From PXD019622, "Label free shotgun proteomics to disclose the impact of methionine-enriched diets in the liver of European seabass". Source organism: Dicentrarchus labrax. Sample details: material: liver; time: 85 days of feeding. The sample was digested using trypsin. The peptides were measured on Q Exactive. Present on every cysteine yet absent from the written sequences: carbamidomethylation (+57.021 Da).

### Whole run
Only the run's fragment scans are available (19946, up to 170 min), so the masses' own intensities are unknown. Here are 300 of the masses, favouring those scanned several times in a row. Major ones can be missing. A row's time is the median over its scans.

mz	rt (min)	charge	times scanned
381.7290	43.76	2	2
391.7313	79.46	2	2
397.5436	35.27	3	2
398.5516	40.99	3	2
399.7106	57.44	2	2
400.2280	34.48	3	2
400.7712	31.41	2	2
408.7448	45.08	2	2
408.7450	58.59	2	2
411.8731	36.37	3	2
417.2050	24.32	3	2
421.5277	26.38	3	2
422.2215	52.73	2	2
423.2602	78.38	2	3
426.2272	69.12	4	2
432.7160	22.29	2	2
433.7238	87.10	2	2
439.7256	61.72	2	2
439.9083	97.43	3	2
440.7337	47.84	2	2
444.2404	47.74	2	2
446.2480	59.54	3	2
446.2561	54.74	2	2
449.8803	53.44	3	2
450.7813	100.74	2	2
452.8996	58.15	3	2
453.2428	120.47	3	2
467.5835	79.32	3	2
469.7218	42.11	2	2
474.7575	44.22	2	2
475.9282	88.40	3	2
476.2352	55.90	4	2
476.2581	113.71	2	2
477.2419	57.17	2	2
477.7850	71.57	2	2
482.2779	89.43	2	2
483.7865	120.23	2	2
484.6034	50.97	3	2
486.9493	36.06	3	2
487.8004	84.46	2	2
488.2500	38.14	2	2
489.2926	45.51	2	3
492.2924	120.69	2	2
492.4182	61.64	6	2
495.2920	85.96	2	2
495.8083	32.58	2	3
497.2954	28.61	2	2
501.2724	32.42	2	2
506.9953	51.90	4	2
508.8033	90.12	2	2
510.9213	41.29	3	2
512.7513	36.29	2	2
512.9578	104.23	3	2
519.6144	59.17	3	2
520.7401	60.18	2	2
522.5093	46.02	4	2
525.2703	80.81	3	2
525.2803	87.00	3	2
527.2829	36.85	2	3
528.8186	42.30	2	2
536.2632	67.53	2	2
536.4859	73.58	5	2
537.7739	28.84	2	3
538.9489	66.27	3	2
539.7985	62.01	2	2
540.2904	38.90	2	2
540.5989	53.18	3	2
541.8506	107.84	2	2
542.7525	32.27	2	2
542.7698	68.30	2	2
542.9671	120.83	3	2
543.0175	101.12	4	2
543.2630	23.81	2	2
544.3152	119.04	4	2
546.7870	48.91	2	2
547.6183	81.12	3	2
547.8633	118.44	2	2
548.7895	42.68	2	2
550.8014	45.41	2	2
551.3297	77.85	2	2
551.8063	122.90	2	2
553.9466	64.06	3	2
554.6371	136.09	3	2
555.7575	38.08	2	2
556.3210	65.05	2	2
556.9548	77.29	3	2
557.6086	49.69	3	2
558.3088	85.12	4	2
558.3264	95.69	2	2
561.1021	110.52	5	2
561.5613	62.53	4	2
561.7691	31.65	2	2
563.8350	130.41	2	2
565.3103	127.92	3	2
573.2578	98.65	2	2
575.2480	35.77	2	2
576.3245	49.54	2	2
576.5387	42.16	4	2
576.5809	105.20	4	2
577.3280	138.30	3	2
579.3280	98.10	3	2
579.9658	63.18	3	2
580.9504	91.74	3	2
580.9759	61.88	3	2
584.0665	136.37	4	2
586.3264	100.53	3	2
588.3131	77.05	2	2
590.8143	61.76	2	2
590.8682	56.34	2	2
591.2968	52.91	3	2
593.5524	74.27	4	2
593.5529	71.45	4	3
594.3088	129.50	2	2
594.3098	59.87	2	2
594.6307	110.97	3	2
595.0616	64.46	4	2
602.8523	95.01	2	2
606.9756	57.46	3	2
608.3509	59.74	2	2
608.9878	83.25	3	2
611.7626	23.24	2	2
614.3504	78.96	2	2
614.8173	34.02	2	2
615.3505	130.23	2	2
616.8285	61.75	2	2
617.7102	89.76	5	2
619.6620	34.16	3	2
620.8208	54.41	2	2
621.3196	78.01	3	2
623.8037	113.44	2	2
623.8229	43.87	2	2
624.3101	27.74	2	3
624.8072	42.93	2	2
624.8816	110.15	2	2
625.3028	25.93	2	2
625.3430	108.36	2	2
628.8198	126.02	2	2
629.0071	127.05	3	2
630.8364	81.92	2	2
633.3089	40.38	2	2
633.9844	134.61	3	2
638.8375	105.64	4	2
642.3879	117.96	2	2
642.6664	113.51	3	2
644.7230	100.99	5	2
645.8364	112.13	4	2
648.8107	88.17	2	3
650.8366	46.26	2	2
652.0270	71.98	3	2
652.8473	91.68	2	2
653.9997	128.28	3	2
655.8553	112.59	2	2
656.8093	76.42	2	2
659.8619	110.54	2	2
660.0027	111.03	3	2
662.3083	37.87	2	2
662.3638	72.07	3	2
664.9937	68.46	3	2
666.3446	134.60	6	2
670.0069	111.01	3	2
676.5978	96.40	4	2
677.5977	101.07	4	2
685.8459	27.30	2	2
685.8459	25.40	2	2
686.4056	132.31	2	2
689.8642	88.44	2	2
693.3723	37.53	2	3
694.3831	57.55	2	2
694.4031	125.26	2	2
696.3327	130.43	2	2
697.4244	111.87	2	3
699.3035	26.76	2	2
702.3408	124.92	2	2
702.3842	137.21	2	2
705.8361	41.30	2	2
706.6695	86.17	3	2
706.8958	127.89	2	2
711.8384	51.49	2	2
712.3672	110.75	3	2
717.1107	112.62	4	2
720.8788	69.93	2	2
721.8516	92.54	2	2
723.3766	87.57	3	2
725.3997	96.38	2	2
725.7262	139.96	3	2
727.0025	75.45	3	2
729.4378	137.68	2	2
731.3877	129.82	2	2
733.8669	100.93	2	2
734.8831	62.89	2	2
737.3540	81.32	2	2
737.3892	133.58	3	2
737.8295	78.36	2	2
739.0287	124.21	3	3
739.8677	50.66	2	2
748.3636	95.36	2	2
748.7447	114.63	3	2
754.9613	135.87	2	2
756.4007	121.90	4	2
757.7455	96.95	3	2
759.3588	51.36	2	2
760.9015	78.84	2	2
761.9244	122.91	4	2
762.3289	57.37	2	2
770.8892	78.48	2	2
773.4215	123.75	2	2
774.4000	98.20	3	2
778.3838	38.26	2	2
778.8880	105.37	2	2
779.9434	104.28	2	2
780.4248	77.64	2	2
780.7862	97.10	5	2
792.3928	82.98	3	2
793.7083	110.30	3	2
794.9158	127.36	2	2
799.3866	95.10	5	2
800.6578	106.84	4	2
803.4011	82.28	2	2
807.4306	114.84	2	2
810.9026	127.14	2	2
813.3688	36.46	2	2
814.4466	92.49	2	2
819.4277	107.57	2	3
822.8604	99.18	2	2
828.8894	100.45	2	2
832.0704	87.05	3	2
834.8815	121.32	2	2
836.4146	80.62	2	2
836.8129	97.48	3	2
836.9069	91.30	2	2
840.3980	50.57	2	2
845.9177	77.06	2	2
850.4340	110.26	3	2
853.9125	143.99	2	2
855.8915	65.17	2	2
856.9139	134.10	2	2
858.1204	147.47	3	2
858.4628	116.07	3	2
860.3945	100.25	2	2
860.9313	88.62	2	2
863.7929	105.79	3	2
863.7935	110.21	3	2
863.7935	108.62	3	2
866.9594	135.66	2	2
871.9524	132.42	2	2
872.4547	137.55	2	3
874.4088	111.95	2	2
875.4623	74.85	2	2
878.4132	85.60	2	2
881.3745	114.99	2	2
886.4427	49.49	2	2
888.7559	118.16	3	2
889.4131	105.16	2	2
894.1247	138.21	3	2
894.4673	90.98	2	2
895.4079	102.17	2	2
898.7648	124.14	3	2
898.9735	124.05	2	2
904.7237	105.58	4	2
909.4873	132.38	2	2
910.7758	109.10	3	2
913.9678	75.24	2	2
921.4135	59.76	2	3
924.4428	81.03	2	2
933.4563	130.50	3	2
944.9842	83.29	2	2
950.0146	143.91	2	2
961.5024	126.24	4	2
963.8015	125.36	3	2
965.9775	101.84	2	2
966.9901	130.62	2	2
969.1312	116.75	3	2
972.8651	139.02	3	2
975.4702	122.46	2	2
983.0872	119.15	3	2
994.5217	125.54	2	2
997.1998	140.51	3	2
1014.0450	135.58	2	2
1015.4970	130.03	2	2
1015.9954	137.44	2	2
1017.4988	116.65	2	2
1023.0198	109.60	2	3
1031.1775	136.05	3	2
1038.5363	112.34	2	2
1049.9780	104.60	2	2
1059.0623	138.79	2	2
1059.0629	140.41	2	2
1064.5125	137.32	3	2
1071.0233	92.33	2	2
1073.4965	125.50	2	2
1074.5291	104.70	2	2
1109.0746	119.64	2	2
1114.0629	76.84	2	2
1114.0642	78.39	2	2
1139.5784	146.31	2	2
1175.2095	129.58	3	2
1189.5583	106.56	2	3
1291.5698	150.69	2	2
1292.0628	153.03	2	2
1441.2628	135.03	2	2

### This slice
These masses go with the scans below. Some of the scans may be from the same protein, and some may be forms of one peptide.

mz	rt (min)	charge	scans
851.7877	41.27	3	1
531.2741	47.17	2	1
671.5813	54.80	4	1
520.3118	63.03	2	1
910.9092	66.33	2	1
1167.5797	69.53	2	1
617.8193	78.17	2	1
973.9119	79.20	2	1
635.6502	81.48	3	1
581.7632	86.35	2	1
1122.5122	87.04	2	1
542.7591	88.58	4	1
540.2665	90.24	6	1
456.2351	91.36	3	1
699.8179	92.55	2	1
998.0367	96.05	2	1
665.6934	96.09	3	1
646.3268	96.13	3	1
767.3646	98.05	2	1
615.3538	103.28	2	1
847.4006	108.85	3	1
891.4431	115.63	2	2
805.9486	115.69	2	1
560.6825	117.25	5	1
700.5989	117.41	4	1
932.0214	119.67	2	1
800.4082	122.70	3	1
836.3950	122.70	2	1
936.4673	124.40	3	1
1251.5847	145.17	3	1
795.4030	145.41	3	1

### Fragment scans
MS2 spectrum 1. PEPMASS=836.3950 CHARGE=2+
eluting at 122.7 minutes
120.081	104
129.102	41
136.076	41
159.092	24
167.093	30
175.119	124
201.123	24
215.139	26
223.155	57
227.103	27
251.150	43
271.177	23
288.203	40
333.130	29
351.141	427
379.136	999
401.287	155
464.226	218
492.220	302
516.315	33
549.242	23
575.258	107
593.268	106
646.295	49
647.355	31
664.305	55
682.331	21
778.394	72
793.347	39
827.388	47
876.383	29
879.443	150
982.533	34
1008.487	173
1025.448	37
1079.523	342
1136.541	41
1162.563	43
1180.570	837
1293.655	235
Proposed peptide: SN[-17.0265]GHITAETMMDILR [leaning, 70%]
Fragment annotation:
175.12	y1
215.14	int IT
223.16	int HI-CO
251.15	int HI
271.18	y2-NH3
288.20	y2
351.14	a4
379.14	b4
401.29	y3
464.23	a5
492.22	b5
516.32	y4
575.26	b6-H2O
593.27	b6
646.30	b7-H2O
647.36	y5
664.31	b7
778.39	y6
793.35	b8
827.39	precursor-H2O(2+)
876.38	b9-H2O
879.44	y7
1008.49	y8
1079.52	y9
1162.56	y10-H2O
1180.57	y10
1293.66	y11

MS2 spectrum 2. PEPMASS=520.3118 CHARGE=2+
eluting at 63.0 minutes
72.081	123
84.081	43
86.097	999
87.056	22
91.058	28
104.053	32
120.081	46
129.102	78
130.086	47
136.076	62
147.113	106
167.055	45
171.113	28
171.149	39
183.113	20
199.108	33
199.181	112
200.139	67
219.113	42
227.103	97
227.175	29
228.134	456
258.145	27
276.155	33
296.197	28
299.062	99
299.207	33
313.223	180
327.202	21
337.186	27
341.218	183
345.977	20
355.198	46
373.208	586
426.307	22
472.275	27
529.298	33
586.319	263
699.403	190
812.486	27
Proposed peptide: GGLIIGGVPEK [confident, 99%]
Fragment annotation:
72.08	imm. V
84.08	imm. K-NH3
86.10	imm. L/I
87.06	a2
129.10	y1-H2O
130.09	y1-NH3
147.11	y1
171.11	int GL
199.11	int PE-CO
199.18	int LI-CO
200.14	a3
227.10	int PE
227.18	int LI
228.13	b3
258.15	y2-H2O
276.16	y2
313.22	a4
327.20	int IGGV
341.22	b4
355.20	y3-H2O
373.21	y3
472.28	y4
529.30	y5
586.32	y6
699.40	y7
812.49	y8

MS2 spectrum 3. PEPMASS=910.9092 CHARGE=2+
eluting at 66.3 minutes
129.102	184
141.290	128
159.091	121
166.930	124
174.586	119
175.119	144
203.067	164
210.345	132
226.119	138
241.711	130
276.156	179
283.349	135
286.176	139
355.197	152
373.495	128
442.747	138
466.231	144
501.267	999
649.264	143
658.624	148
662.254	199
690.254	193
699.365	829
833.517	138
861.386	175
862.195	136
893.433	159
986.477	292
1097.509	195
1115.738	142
Proposed peptide: SDFNGWQATDPTPQEK [fairly confident, 90%]
Fragment annotation:
129.10	y1-H2O
159.09	imm. W
203.07	b2
226.12	int PQ
276.16	y2
501.27	y4
690.25	b6-NH3
699.37	y6
986.48	y9
1097.51	y10-NH3

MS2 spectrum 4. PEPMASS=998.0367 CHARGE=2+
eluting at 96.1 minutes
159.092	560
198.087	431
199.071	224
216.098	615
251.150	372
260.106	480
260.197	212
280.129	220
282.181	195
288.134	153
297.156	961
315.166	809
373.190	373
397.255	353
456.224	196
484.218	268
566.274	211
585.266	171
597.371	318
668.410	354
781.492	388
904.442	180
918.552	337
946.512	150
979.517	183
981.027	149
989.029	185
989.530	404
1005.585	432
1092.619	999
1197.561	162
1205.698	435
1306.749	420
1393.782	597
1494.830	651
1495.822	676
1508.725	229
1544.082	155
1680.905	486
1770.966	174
Proposed peptide: QSVWTSTISSHLASLHLK [confident, 99%]
Fragment annotation:
159.09	imm. W
198.09	b2-H2O
199.07	b2-NH3
216.10	b2
251.15	int HL
260.20	y2
288.13	int WT
297.16	b3-H2O
315.17	b3
397.26	y3
484.22	b4-NH3
585.27	b5-NH3
597.37	y5
668.41	y6
781.49	y7
918.55	y8
989.03	precursor-H2O(2+)
989.53	precursor-NH3(2+)
1005.59	y9
1092.62	y10
1197.56	b11-NH3
1205.70	y11
1306.75	y12
1393.78	y13
1494.83	y14
1495.82	y14 iso1
1680.91	y15

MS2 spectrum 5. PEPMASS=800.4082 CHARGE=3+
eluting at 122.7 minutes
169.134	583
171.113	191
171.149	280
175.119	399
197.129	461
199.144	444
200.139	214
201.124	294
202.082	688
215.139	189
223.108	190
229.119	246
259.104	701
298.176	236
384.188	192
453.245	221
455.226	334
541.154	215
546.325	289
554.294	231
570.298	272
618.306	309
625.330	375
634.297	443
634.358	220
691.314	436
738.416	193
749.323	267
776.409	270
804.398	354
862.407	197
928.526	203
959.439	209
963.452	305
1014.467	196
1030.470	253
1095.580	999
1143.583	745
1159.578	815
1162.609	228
Proposed peptide: NSGMPSGAAAVAILPVTLDTPM[+15.9949]NR [fairly confident, 90%]
Fragment annotation:
175.12	y1
202.08	b2
259.10	b3
298.18	int PVT
384.19	int PSGAA
455.23	int PSGAAA
570.30	y5-CH4SO
634.30	y5
749.32	y6
862.41	y7
963.45	y8
1014.47	b12
1095.58	y10-CH4SO
1159.58	y10

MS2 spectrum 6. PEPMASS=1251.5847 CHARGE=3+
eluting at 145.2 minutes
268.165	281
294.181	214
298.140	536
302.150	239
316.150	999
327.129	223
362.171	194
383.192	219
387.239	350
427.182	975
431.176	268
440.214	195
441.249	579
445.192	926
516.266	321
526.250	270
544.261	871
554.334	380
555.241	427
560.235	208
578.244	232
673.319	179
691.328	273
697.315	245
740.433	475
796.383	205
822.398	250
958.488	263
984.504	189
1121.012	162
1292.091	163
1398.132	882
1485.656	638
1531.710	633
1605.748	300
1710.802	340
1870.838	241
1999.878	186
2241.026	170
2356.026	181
Proposed peptide: DISEVFPGIPDNLDAAVECPKPECDEDSVIFFK [confident, 99%]
Fragment annotation:
268.17	int PGI
294.18	y2
298.14	b3-H2O
302.15	int FPG
316.15	b3
327.13	int PDN
383.19	int GIPD
427.18	b4-H2O
431.18	int EDSV
440.21	int IPDN
441.25	y3
445.19	b4
516.27	a5
526.25	b5-H2O
544.26	b5
554.33	y4
555.24	int PDNLD
673.32	b6-H2O
691.33	b6
740.43	y6
958.49	b9
984.50	y8
1121.01	y19(2+)
1292.09	y22(2+)
1398.13	y24(2+)
1485.66	y12
1531.71	y27(2+)
1710.80	y14
1870.84	y15
1999.88	y16
2241.03	y19

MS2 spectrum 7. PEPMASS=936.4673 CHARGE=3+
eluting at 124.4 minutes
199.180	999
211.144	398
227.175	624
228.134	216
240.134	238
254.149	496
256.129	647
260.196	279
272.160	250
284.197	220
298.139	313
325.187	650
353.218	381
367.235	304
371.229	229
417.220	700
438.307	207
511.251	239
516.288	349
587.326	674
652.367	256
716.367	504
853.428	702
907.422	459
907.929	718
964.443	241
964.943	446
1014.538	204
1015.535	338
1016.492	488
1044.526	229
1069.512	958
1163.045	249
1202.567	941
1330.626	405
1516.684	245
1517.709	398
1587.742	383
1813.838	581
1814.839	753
Proposed peptide: ILGTVGEPINPEAWQWYHEAVGQGR [confident, 99%]
Fragment annotation:
199.18	a2
211.14	int PI
227.18	b2
228.13	int IN
254.15	int LGT-H2O
272.16	int LGT
284.20	b3
298.14	int PEA
325.19	int PIN
367.24	b4-H2O
371.23	int LGTV
417.22	y4
516.29	y5
587.33	y6
652.37	b7-H2O
716.37	y7
853.43	y8
907.42	y15(2+)
907.93	y15(2+) iso1
964.44	y16(2+)
964.94	y16(2+) iso1
1016.49	y9
1069.51	y18(2+)
1202.57	y10
1330.63	y11
1587.74	y13
1813.84	y15
1814.84	y15 iso1

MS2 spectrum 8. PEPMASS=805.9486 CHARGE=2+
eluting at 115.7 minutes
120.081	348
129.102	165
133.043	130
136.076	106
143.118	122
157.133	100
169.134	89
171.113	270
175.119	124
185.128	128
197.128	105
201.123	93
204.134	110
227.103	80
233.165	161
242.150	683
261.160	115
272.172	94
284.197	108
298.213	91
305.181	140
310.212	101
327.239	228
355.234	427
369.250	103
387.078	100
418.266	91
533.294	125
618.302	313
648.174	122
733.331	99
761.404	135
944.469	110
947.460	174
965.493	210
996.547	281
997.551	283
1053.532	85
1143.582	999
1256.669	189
Proposed peptide: AVAILPVTLDTPMNR [confident, 99%]
Fragment annotation:
143.12	a2
157.13	int AI-CO
169.13	int PV-CO
171.11	b2
175.12	y1
185.13	int AI
197.13	int PV
201.12	int VT
242.15	b3
284.20	int VAI
298.21	int AIL
310.21	int LPV
327.24	a4
355.23	b4
618.30	y5
733.33	y6
947.46	y8
1143.58	y10
1256.67	y11

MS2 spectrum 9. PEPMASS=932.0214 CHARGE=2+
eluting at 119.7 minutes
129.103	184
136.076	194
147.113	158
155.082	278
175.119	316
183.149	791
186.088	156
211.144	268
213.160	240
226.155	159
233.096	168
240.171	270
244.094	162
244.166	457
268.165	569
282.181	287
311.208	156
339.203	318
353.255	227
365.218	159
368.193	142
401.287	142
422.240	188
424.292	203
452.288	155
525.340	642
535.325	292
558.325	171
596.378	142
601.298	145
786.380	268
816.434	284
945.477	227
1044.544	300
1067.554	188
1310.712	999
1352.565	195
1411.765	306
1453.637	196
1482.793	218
Proposed peptide: IGPIATPDFIQNAPALPK [fairly confident, 90%]
Fragment annotation:
129.10	y1-H2O
147.11	y1
226.16	y2-H2O
240.17	a3
244.17	y2
268.17	b3
282.18	int PIA
339.20	int GPIA
424.29	a5
452.29	b5
525.34	y5
535.33	b6-H2O
596.38	y6
601.30	int PDFIQ
1310.71	y12
1411.77	y13
1482.79	y14

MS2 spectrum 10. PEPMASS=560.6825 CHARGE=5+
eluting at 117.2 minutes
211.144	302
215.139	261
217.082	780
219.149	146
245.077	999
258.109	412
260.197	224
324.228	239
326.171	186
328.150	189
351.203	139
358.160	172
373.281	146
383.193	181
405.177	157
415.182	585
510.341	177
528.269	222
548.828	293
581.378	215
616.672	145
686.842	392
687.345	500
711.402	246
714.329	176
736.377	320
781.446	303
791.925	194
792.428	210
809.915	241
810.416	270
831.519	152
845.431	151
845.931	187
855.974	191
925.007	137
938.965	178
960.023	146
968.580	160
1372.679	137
Proposed peptide: DELGIEGPIDAAFVCEDHHIAHLIK [confident, 99%]
Fragment annotation:
211.14	int PI
217.08	a2
245.08	b2
258.11	int DAA
260.20	y2
326.17	int PID
358.16	b3
373.28	y3
383.19	int GPID
405.18	int DAAF
415.18	b4
510.34	y4
528.27	b5
581.38	y5
686.84	y11(2+)
687.35	y11(2+) iso1
714.33	b7
736.38	y12(2+)
809.92	y13(2+)
810.42	y13(2+) iso1
831.52	y7
845.43	y14(2+)
845.93	y14(2+) iso1
968.58	y8
1372.68	y11

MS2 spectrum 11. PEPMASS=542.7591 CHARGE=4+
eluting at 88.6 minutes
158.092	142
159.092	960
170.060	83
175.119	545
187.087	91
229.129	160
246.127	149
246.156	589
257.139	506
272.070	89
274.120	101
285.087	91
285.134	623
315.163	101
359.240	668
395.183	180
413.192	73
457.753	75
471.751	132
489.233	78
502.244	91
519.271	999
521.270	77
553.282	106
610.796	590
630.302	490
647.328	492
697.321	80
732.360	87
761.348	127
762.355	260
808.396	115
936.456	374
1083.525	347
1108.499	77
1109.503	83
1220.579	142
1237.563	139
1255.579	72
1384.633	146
Proposed peptide: HFQYRPLYDWDQCLAR [confident, 99%]
Fragment annotation:
158.09	y1-NH3
159.09	imm. W
175.12	y1
229.13	y2-NH3
246.13	int CL-CO
246.16	y2
257.14	a2
274.12	int CL
285.13	b2
359.24	y3
395.18	b3-H2O
413.19	b3
471.75	b7(2+)
489.23	int PLYD
502.24	y4-NH3
519.27	y4
553.28	b8(2+)
610.80	b9(2+)
630.30	y5-NH3
647.33	y5
732.36	b5
761.35	b11(2+)
762.36	y6
1220.58	b9

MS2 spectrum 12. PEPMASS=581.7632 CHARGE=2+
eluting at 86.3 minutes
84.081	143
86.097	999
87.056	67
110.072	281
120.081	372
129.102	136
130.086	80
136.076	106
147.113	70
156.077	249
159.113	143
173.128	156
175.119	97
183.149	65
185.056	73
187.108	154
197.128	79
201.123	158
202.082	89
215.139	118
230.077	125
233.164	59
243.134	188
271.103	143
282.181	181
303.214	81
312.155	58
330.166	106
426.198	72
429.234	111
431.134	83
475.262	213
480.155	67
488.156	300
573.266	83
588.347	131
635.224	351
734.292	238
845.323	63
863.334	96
Proposed peptide: VSLEVFGCDH [confident, 99%]
Fragment annotation:
86.10	imm. L/I
110.07	imm. H
120.08	imm. F
156.08	y1
159.11	a2
173.13	int SL-CO
187.11	b2
201.12	int SL
215.14	int LE-CO
243.13	int LE
271.10	y2
282.18	b3-H2O
312.16	int SLE-H2O
330.17	int SLE
429.23	b4
431.13	y3
480.16	int FGCD
488.16	y4
635.22	y5
734.29	y6
845.32	y7-H2O
863.33	y7

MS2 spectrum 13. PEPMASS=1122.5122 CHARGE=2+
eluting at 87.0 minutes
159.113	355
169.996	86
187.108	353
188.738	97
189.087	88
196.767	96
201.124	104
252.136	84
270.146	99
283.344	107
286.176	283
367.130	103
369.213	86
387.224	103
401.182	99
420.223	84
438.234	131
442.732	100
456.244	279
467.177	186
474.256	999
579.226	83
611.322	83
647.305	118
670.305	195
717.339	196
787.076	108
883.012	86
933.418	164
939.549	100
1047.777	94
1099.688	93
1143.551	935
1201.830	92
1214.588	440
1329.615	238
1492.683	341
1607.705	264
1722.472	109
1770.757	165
Proposed peptide: SVVTSYDYDAPLSEAGDPTEK [confident, 99%]
Fragment annotation:
159.11	a2
187.11	b2
189.09	int TS
201.12	int VT
286.18	b3
369.21	b4-H2O
387.22	b4
456.24	b5-H2O
467.18	int TSYD
474.26	b5
717.34	y7
933.42	y9
1143.55	y11
1214.59	y12
1329.62	y13
1492.68	y14
1607.71	y15
1770.76	b17

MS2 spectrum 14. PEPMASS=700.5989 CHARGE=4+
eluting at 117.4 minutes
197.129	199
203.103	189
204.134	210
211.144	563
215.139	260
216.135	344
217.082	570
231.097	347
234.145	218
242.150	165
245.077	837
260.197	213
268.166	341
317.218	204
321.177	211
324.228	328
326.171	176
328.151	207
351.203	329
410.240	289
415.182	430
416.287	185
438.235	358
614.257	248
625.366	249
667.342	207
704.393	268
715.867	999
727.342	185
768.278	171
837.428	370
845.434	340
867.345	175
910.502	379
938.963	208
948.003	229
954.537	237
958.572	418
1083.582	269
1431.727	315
The same neutral mass as scan 10, in a different charge state and at about the same time. Shared peaks include that scan's b2, b4, y2 and y14(2+).
Proposed peptide: DELGIEGPIDAAFVCEDHHIAHLIK [tentative, 60%]
Fragment annotation:
217.08	a2
245.08	b2
260.20	y2
415.18	b4
845.43	y14(2+)

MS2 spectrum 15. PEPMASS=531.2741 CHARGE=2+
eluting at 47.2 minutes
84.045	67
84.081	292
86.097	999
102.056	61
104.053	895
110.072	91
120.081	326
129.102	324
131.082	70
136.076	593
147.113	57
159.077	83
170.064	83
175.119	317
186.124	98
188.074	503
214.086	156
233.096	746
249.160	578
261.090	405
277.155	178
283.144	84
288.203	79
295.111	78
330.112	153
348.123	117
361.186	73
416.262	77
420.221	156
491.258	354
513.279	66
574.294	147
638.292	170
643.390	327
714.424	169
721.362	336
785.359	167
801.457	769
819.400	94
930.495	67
Proposed peptide: no reliable match

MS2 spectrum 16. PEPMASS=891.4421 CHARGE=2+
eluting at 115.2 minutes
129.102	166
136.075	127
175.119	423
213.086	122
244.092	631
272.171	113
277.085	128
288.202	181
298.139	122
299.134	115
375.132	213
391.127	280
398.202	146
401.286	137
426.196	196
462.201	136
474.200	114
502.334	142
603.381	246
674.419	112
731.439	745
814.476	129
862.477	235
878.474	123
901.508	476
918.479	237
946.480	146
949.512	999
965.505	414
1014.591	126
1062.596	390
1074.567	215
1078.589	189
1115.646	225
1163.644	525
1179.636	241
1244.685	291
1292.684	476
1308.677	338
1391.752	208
Proposed peptide: not identified

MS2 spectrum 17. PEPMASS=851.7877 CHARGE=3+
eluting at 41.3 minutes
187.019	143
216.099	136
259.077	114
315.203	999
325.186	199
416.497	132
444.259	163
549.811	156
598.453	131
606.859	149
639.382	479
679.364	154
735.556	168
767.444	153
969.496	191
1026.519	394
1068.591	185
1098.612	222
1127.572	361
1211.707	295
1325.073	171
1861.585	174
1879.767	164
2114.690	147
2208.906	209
Proposed peptide: KKPSEGVTLTGISQTGSDQPVQPAK [fairly confident, 90%]
Fragment annotation:
216.10	int SQ
315.20	y3
325.19	int QPV
549.81	b11(2+)
639.38	y6
767.44	y7
969.50	y9
1026.52	y10
1098.61	b11
1127.57	y11
1211.71	b12

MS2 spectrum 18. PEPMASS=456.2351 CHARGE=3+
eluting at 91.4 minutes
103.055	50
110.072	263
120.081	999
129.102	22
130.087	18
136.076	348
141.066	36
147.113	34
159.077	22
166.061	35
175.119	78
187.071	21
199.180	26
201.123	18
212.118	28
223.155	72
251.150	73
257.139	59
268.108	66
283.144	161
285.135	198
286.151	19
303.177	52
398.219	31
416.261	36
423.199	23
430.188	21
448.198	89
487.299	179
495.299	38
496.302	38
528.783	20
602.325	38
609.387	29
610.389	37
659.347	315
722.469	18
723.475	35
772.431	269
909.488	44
Proposed peptide: FYFHLGDALQR [confident, 99%]
Fragment annotation:
110.07	imm. H
120.08	imm. F
136.08	imm. Y
159.08	int DA-CO
175.12	y1
187.07	int DA
223.16	int HL-CO
251.15	int HL
257.14	int FH-CO
283.14	a2
285.14	int FH
286.15	y2-NH3
303.18	y2
398.22	int FHL
416.26	y3
423.20	int HLGD
448.20	int YFH
487.30	y4
528.78	y9(2+)
602.33	y5
659.35	y6
772.43	y7
909.49	y8

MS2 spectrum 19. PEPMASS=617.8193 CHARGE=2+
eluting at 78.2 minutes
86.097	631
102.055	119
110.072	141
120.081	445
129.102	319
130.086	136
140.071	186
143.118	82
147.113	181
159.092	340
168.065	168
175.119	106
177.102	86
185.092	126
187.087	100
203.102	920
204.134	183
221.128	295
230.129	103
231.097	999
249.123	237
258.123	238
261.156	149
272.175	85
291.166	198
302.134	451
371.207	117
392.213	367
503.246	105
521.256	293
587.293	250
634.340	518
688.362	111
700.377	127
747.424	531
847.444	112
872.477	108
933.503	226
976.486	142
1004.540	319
Proposed peptide: TEAWLLETSGK [confident, 99%]
Fragment annotation:
86.10	imm. L/I
102.06	imm. E
129.10	y1-H2O
130.09	y1-NH3
147.11	y1
159.09	imm. W
203.10	a2
204.13	y2
230.13	int AW-CO
231.10	b2
258.12	int AW
291.17	y3
302.13	b3
371.21	int AWL
392.21	y4
503.25	y5-H2O
521.26	y5
634.34	y6
747.42	y7
933.50	y8
1004.54	y9

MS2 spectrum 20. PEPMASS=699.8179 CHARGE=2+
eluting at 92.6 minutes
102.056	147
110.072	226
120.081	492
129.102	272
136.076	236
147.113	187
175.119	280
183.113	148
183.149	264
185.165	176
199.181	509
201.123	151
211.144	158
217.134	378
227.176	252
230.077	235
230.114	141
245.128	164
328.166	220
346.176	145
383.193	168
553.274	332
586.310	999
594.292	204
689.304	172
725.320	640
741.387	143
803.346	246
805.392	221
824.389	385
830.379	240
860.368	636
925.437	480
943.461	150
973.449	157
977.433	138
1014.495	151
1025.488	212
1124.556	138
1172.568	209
Proposed peptide: DNPFTVGDSFGSR [confident, 99%]
Fragment annotation:
120.08	imm. F
175.12	y1
230.08	b2
328.17	int PFT-H2O
346.18	int PFT
553.27	y5
725.32	y7
824.39	y8
925.44	y9

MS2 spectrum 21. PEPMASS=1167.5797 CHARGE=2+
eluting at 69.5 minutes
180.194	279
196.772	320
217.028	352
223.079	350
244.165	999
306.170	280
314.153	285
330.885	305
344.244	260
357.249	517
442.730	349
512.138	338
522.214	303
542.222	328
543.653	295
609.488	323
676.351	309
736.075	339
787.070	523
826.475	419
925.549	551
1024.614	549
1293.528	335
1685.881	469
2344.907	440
Proposed peptide: FTSGEGASSNSGEVVVNQQVLPK [fairly confident, 90%]
Fragment annotation:
244.17	y2
357.25	y3
522.21	b5
826.48	y7
925.55	y8
1024.61	y9
1293.53	b14-NH3

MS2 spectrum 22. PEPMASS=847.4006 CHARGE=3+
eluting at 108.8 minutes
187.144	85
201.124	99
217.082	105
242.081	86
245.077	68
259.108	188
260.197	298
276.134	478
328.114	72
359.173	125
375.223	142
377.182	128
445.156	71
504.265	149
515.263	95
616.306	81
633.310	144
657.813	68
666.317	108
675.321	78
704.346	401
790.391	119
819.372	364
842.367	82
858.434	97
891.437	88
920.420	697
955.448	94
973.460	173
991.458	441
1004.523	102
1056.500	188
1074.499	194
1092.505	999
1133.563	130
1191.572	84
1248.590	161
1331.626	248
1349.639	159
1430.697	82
Proposed peptide: FQTIYHTLEDTVTATDAEEDLK [fairly confident, 90%]
Fragment annotation:
201.12	int TV
217.08	int DT
245.08	int ED
259.11	b2-NH3
260.20	y2
276.13	b2
359.17	b3-H2O
375.22	y3
377.18	b3
445.16	int DAEE
504.27	y4
515.26	int TIYH
633.31	y5
666.32	b11-H2O(2+)
675.32	b11(2+)
704.35	y6
790.39	b6
819.37	y7
891.44	b7
920.42	y8
991.46	y9
1004.52	b8
1074.50	y10-H2O
1092.51	y10
1133.56	b9
1191.57	y11
1248.59	b10
1331.63	b11-H2O
1349.64	b11
1430.70	b12-H2O

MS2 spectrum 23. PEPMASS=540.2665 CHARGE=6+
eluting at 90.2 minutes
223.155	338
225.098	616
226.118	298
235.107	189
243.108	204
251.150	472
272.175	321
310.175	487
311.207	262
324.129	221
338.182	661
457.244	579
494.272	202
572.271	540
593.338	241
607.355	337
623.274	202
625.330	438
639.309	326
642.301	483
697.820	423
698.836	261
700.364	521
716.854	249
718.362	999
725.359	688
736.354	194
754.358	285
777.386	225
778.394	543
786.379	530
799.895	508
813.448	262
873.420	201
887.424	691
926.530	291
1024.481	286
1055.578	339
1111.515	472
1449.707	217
Proposed peptide: GGQCLHTCSLRPTGIYGEGHELIKDFYK [fairly confident, 90%]
Fragment annotation:
225.10	b3-H2O
243.11	b3
310.18	y2
324.13	int EGH
457.24	y3
572.27	y4
625.33	y10(2+)
700.36	y5
718.36	y12(2+)
799.90	y13(2+)
813.45	y6
926.53	y7
1055.58	y8
Probable second peptide in the scan: VGVISHIPAGISHTFSFTER [z=4] - b6 593.34, y5 639.31, y6 786.38, y7 887.42, y8 1024.48, y9 1111.52, y13 1449.71

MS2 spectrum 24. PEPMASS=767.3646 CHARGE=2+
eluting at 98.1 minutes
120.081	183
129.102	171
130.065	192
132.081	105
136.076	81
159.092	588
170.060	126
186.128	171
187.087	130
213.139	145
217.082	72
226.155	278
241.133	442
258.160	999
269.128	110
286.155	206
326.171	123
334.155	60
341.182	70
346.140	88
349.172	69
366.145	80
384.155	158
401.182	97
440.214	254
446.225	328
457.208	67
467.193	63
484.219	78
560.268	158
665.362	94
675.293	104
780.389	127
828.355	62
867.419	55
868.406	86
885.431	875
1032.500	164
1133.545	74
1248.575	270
Proposed peptide: WVDTFPLDNPKDS [confident, 99%]
Fragment annotation:
120.08	imm. F
159.09	imm. W
217.08	int DT
226.16	int PK
258.16	a2
286.16	b2
326.17	int PLD
341.18	int PKD
349.17	y3
401.18	b3
440.21	int PLDN
446.23	y4
484.22	b4-H2O
560.27	y5
665.36	int PLDNPK
675.29	y6
867.42	y8-H2O
868.41	y8-NH3
885.43	y8
1032.50	y9
1133.55	y10
1248.58	y11

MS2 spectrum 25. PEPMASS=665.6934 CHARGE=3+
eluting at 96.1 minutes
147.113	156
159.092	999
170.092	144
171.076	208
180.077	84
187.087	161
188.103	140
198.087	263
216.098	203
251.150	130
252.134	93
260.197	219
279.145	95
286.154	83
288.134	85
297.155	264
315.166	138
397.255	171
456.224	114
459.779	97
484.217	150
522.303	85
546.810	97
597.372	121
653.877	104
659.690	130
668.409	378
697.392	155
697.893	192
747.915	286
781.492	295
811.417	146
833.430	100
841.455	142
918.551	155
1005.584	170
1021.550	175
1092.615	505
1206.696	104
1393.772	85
The same neutral mass as scan 4, in a different charge state and at about the same time. Recurring here: that scan's y3, y5, y6, y7, y8, y9, y10 and y13.
Proposed peptide: QSVWTSTISSHLASLHLK [confident, 99%]
Fragment annotation:
147.11	y1
159.09	imm. W
188.10	a2
198.09	b2-H2O
216.10	b2
251.15	int HL
260.20	y2
286.15	int VW
288.13	int WT
297.16	b3-H2O
315.17	b3
397.26	y3
459.78	y8(2+)
484.22	b4-NH3
546.81	y10(2+)
597.37	y5
653.88	y12(2+)
659.69	precursor-H2O(3+)
668.41	y6
697.39	y13(2+)
697.89	y13(2+) iso1
747.92	y14(2+)
781.49	y7
918.55	y8
1005.58	y9
1092.62	y10
1393.77	y13

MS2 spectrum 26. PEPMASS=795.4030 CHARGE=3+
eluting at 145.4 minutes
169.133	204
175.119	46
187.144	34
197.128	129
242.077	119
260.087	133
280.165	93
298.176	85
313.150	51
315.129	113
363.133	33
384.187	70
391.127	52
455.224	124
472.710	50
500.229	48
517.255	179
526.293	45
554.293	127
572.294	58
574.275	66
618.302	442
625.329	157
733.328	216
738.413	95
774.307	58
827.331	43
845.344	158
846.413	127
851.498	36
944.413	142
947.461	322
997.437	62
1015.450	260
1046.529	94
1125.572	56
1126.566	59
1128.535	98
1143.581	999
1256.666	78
Against scan 8, this peptide measures about 773.30 Da heavier. Shared peaks include that scan's y1, y5, y6, y8, y10 and y11. Moved by the same mass: scan 8's b2 to 944.41 (b11 here), b3 to 1015.45 (b12 here), b4 to 1128.54 (b13 here).
Proposed peptide: N[+0.9840]SGMPSGAAAVAILPVTLDTPMNR [confident, 98%]
Fragment annotation:
169.13	int PV-CO
175.12	y1
197.13	int PV
242.08	b3-H2O
260.09	b3
280.17	int PVT-H2O
298.18	int PVT
313.15	int PSGA
363.13	a4
384.19	int PSGAA
391.13	b4
455.22	int PSGAAA
500.23	y4-NH3
517.26	y4
572.29	y10(2+)
618.30	y5
733.33	y6
774.31	b9
827.33	b10-H2O
845.34	b10
846.41	y7
944.41	b11
947.46	y8
997.44	b12-H2O
1015.45	b12
1046.53	y9
1125.57	y10-H2O
1126.57	y10-H2O iso1
1128.54	b13
1143.58	y10
1256.67	y11

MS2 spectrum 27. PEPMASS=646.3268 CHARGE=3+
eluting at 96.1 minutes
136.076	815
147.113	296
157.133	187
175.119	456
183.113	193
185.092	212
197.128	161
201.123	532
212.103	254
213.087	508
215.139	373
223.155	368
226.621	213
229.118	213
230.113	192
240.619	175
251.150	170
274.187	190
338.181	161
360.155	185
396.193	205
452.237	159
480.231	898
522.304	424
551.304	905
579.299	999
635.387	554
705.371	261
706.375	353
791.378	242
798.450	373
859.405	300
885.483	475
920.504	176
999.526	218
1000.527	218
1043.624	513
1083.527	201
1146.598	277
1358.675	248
Proposed peptide: RDAHVPDFNSYLALYR [confident, 99%]
Fragment annotation:
136.08	imm. Y
175.12	y1
185.09	int PD-CO
197.13	int VP
213.09	int PD
240.62	b4(2+)
338.18	y2
360.16	int PDF
396.19	b7(2+)
452.24	a4
480.23	b4
522.30	y4
551.30	a5
579.30	b5
635.39	y5
791.38	b7
798.45	y6
885.48	y7
999.53	y8
1000.53	y8 iso1
1146.60	y9
1358.68	y11

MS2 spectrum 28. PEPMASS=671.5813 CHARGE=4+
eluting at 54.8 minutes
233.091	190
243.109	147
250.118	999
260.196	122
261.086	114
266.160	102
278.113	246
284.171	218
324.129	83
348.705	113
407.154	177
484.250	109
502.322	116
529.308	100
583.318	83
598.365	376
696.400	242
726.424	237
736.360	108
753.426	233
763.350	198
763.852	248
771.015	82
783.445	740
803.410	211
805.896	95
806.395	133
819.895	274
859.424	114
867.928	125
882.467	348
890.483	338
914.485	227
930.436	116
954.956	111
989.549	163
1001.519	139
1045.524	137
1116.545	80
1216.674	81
Relative to scan 23, the neutral mass is about 553.26 Da lighter. Shared peaks include that scan's b3. Moved by the same mass, divided by the ion's charge: that scan's y6 to 260.20 (y2 here), y8 to 502.32 (y4 here), y10(2+) to 348.71 (y6(2+) here).
Proposed peptide: GGQCLHTCSLRPTGIYGEGHELIK [fairly confident, 90%]
Fragment annotation:
243.11	b3
260.20	y2
324.13	int EGH
348.71	y6(2+)
407.15	int YGEG
502.32	y4
696.40	y6
763.35	b14(2+)
763.85	b14(2+) iso1
771.02	b21(3+)
819.90	b15(2+)
882.47	y8
1045.52	y9

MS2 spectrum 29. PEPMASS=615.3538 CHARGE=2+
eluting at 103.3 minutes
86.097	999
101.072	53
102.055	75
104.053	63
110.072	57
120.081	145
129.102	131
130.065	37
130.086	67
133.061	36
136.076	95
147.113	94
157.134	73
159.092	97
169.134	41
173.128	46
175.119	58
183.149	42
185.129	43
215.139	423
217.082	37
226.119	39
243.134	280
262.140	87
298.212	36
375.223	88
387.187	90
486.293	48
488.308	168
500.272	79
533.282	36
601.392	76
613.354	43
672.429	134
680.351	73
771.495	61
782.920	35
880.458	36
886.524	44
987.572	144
Proposed peptide: LETDVAILLDK [confident, 99%]
Fragment annotation:
86.10	imm. L/I
102.06	imm. E
129.10	y1-H2O
130.09	y1-NH3
147.11	y1
157.13	int AI-CO
185.13	int AI
215.14	a2
217.08	int TD
243.13	b2
262.14	y2
298.21	int AIL
375.22	y3
387.19	int TDVA
488.31	y4
601.39	y5
672.43	y6
771.50	y7
886.52	y8
987.57	y9

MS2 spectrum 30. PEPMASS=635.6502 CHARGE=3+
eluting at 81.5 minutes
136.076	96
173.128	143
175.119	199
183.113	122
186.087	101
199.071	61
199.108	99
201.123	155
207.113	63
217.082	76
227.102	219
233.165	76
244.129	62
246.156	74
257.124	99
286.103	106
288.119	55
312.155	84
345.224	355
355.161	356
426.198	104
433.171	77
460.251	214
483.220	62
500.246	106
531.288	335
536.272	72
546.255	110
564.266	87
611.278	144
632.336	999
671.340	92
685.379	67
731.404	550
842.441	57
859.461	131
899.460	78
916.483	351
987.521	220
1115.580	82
Proposed peptide: LSESFPEQAGQVTADVAR [confident, 99%]
Fragment annotation:
173.13	a2
175.12	y1
183.11	b2-H2O
186.09	int GQ
199.07	int SE-H2O
199.11	int PE-CO
201.12	b2
217.08	int SE
227.10	int PE
246.16	y2
257.12	int QAG
288.12	int TAD
312.16	b3-H2O
345.22	y3
355.16	int PEQ
426.20	int PEQA
460.25	y4
483.22	int PEQAG
531.29	y5
536.27	a5
546.26	b5-H2O
564.27	b5
611.28	int PEQAGQ
632.34	y6
671.34	y13(2+)
731.40	y7
842.44	y8-NH3
859.46	y8
899.46	y9-NH3
916.48	y9
987.52	y10
1115.58	y11

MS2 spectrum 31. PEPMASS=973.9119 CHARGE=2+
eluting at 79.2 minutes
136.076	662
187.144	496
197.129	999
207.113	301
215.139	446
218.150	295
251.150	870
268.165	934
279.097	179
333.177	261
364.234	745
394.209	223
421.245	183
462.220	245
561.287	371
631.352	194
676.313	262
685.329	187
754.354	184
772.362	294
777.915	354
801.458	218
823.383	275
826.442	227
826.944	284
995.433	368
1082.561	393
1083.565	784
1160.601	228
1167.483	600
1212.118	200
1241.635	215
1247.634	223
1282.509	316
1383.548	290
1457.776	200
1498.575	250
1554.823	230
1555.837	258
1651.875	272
Proposed peptide: LTAYDTDGDGDFDVEDAK [confident, 99%]
Fragment annotation:
136.08	imm. Y
187.14	a2
197.13	b2-H2O
215.14	b2
218.15	y2
268.17	b3-H2O
279.10	int YD
333.18	y3
462.22	y4
561.29	y5
676.31	y6
823.38	y7
995.43	y9
1167.48	y11
1282.51	y12
1383.55	y13
1498.58	y14

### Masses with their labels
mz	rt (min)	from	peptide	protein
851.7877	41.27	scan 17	KKPSEGVTLTGISQTGSDQPVQPAK	pacsin2
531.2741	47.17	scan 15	unassigned	-
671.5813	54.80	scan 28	GGQCLHTCSLRPTGIYGEGHELIK	hsd3b7
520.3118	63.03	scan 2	GGLIIGGVPEK	hsd3b7
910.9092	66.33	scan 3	SDFNGWQATDPTPQEK	TGM2
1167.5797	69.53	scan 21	FTSGEGASSNSGEVVVNQQVLPK	ppcs
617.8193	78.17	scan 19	TEAWLLETSGK	scrn3
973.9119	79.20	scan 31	LTAYDTDGDGDFDVEDAK	Aspartyl/asparaginyl beta-hydroxylase (A0A8P4GI56)
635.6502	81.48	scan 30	LSESFPEQAGQVTADVAR	Dihydropteridine reductase (A0A8C4FEM5)
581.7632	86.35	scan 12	VSLEVFGCDH	Wap65
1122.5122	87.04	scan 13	SVVTSYDYDAPLSEAGDPTEK	glb1l
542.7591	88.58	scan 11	HFQYRPLYDWDQCLAR	hsd3b7
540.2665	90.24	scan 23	GGQCLHTCSLRPTGIYGEGHELIKDFYK	hsd3b7
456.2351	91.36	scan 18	FYFHLGDALQR	Aspartyl/asparaginyl beta-hydroxylase (A0A8P4GI56)
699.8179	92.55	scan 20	DNPFTVGDSFGSR	arfgap2
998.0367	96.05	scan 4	QSVWTSTISSHLASLHLK	Dihydropteridine reductase (A0A8C4FEM5)
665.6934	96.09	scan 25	QSVWTSTISSHLASLHLK	Dihydropteridine reductase (A0A8C4FEM5)
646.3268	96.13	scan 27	RDAHVPDFNSYLALYR	acss2l
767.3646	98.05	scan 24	WVDTFPLDNPKDS	hsd3b7
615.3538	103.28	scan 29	LETDVAILLDK	ppcs
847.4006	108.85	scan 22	FQTIYHTLEDTVTATDAEEDLK	pacsin2
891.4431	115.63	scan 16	unassigned	-
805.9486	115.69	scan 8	AVAILPVTLDTPMNR	Dihydropteridine reductase (A0A8C4FEM5)
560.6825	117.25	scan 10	DELGIEGPIDAAFVCEDHHIAHLIK	Wap65
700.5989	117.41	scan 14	DELGIEGPIDAAFVCEDHHIAHLIK (uncertain)	Wap65, if the peptide is right
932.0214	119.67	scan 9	IGPIATPDFIQNAPALPK	acss2l
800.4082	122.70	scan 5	NSGMPSGAAAVAILPVTLDTPM[+15.9949]NR	Dihydropteridine reductase (A0A8C4FEM5)
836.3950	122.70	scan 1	SN[-17.0265]GHITAETMMDILR (uncertain)	scrn3, if the peptide is right
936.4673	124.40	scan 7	ILGTVGEPINPEAWQWYHEAVGQGR	acss2l
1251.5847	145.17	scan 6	DISEVFPGIPDNLDAAVECPKPECDEDSVIFFK	Wap65
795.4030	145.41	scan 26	N[+0.9840]SGMPSGAAAVAILPVTLDTPMNR	Dihydropteridine reductase (A0A8C4FEM5)

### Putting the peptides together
- Scans 2, 11, 23, 24 and 28: 5 peptides of Hydroxy-delta-5-steroid dehydrogenase, 3 beta- and steroid delta-isomerase (hsd3b7, A0A8C4ES60). These scans cover residues 178-205, 211-221, 335-350 and 354-366 of its 366 residues.
- Scans 4, 5, 8, 25, 26 and 30: 4 peptides of Dihydropteridine reductase (A0A8C4FEM5). These scans cover residues 50-67, 104-121 and 162-185 of its 237 residues.
- Scans 6, 10 and 12: 3 peptides of Hemopexin (Wap65, A1YTM9). These scans cover residues 123-155, 327-351 and 418-427 of its 427 residues. Scan 14 may belong here too.
- Scans 7, 9 and 27: 3 peptides of Acetyl-coenzyme A synthetase, cytoplasmic (acss2l, A0A8C4IUQ1). These scans cover residues 25-40, 428-452 and 629-646 of its 691 residues.
- Scans 17 and 22: 2 peptides of Protein kinase C and casein kinase substrate in neurons 2 (pacsin2, A0A8C4ISG3). These scans cover residues 262-283 and 333-357 of its 504 residues.
- Scans 18 and 31: 2 peptides of Aspartyl/asparaginyl beta-hydroxylase (unm_hu7910, A0A8P4GI56). These scans cover residues 99-116 and 513-523 of its 744 residues.
- Scans 21 and 29: 2 peptides of Phosphopantothenate--cysteine ligase (ppcs, A0A8C4DIH2). These scans cover residues 116-138 and 243-253 of its 323 residues.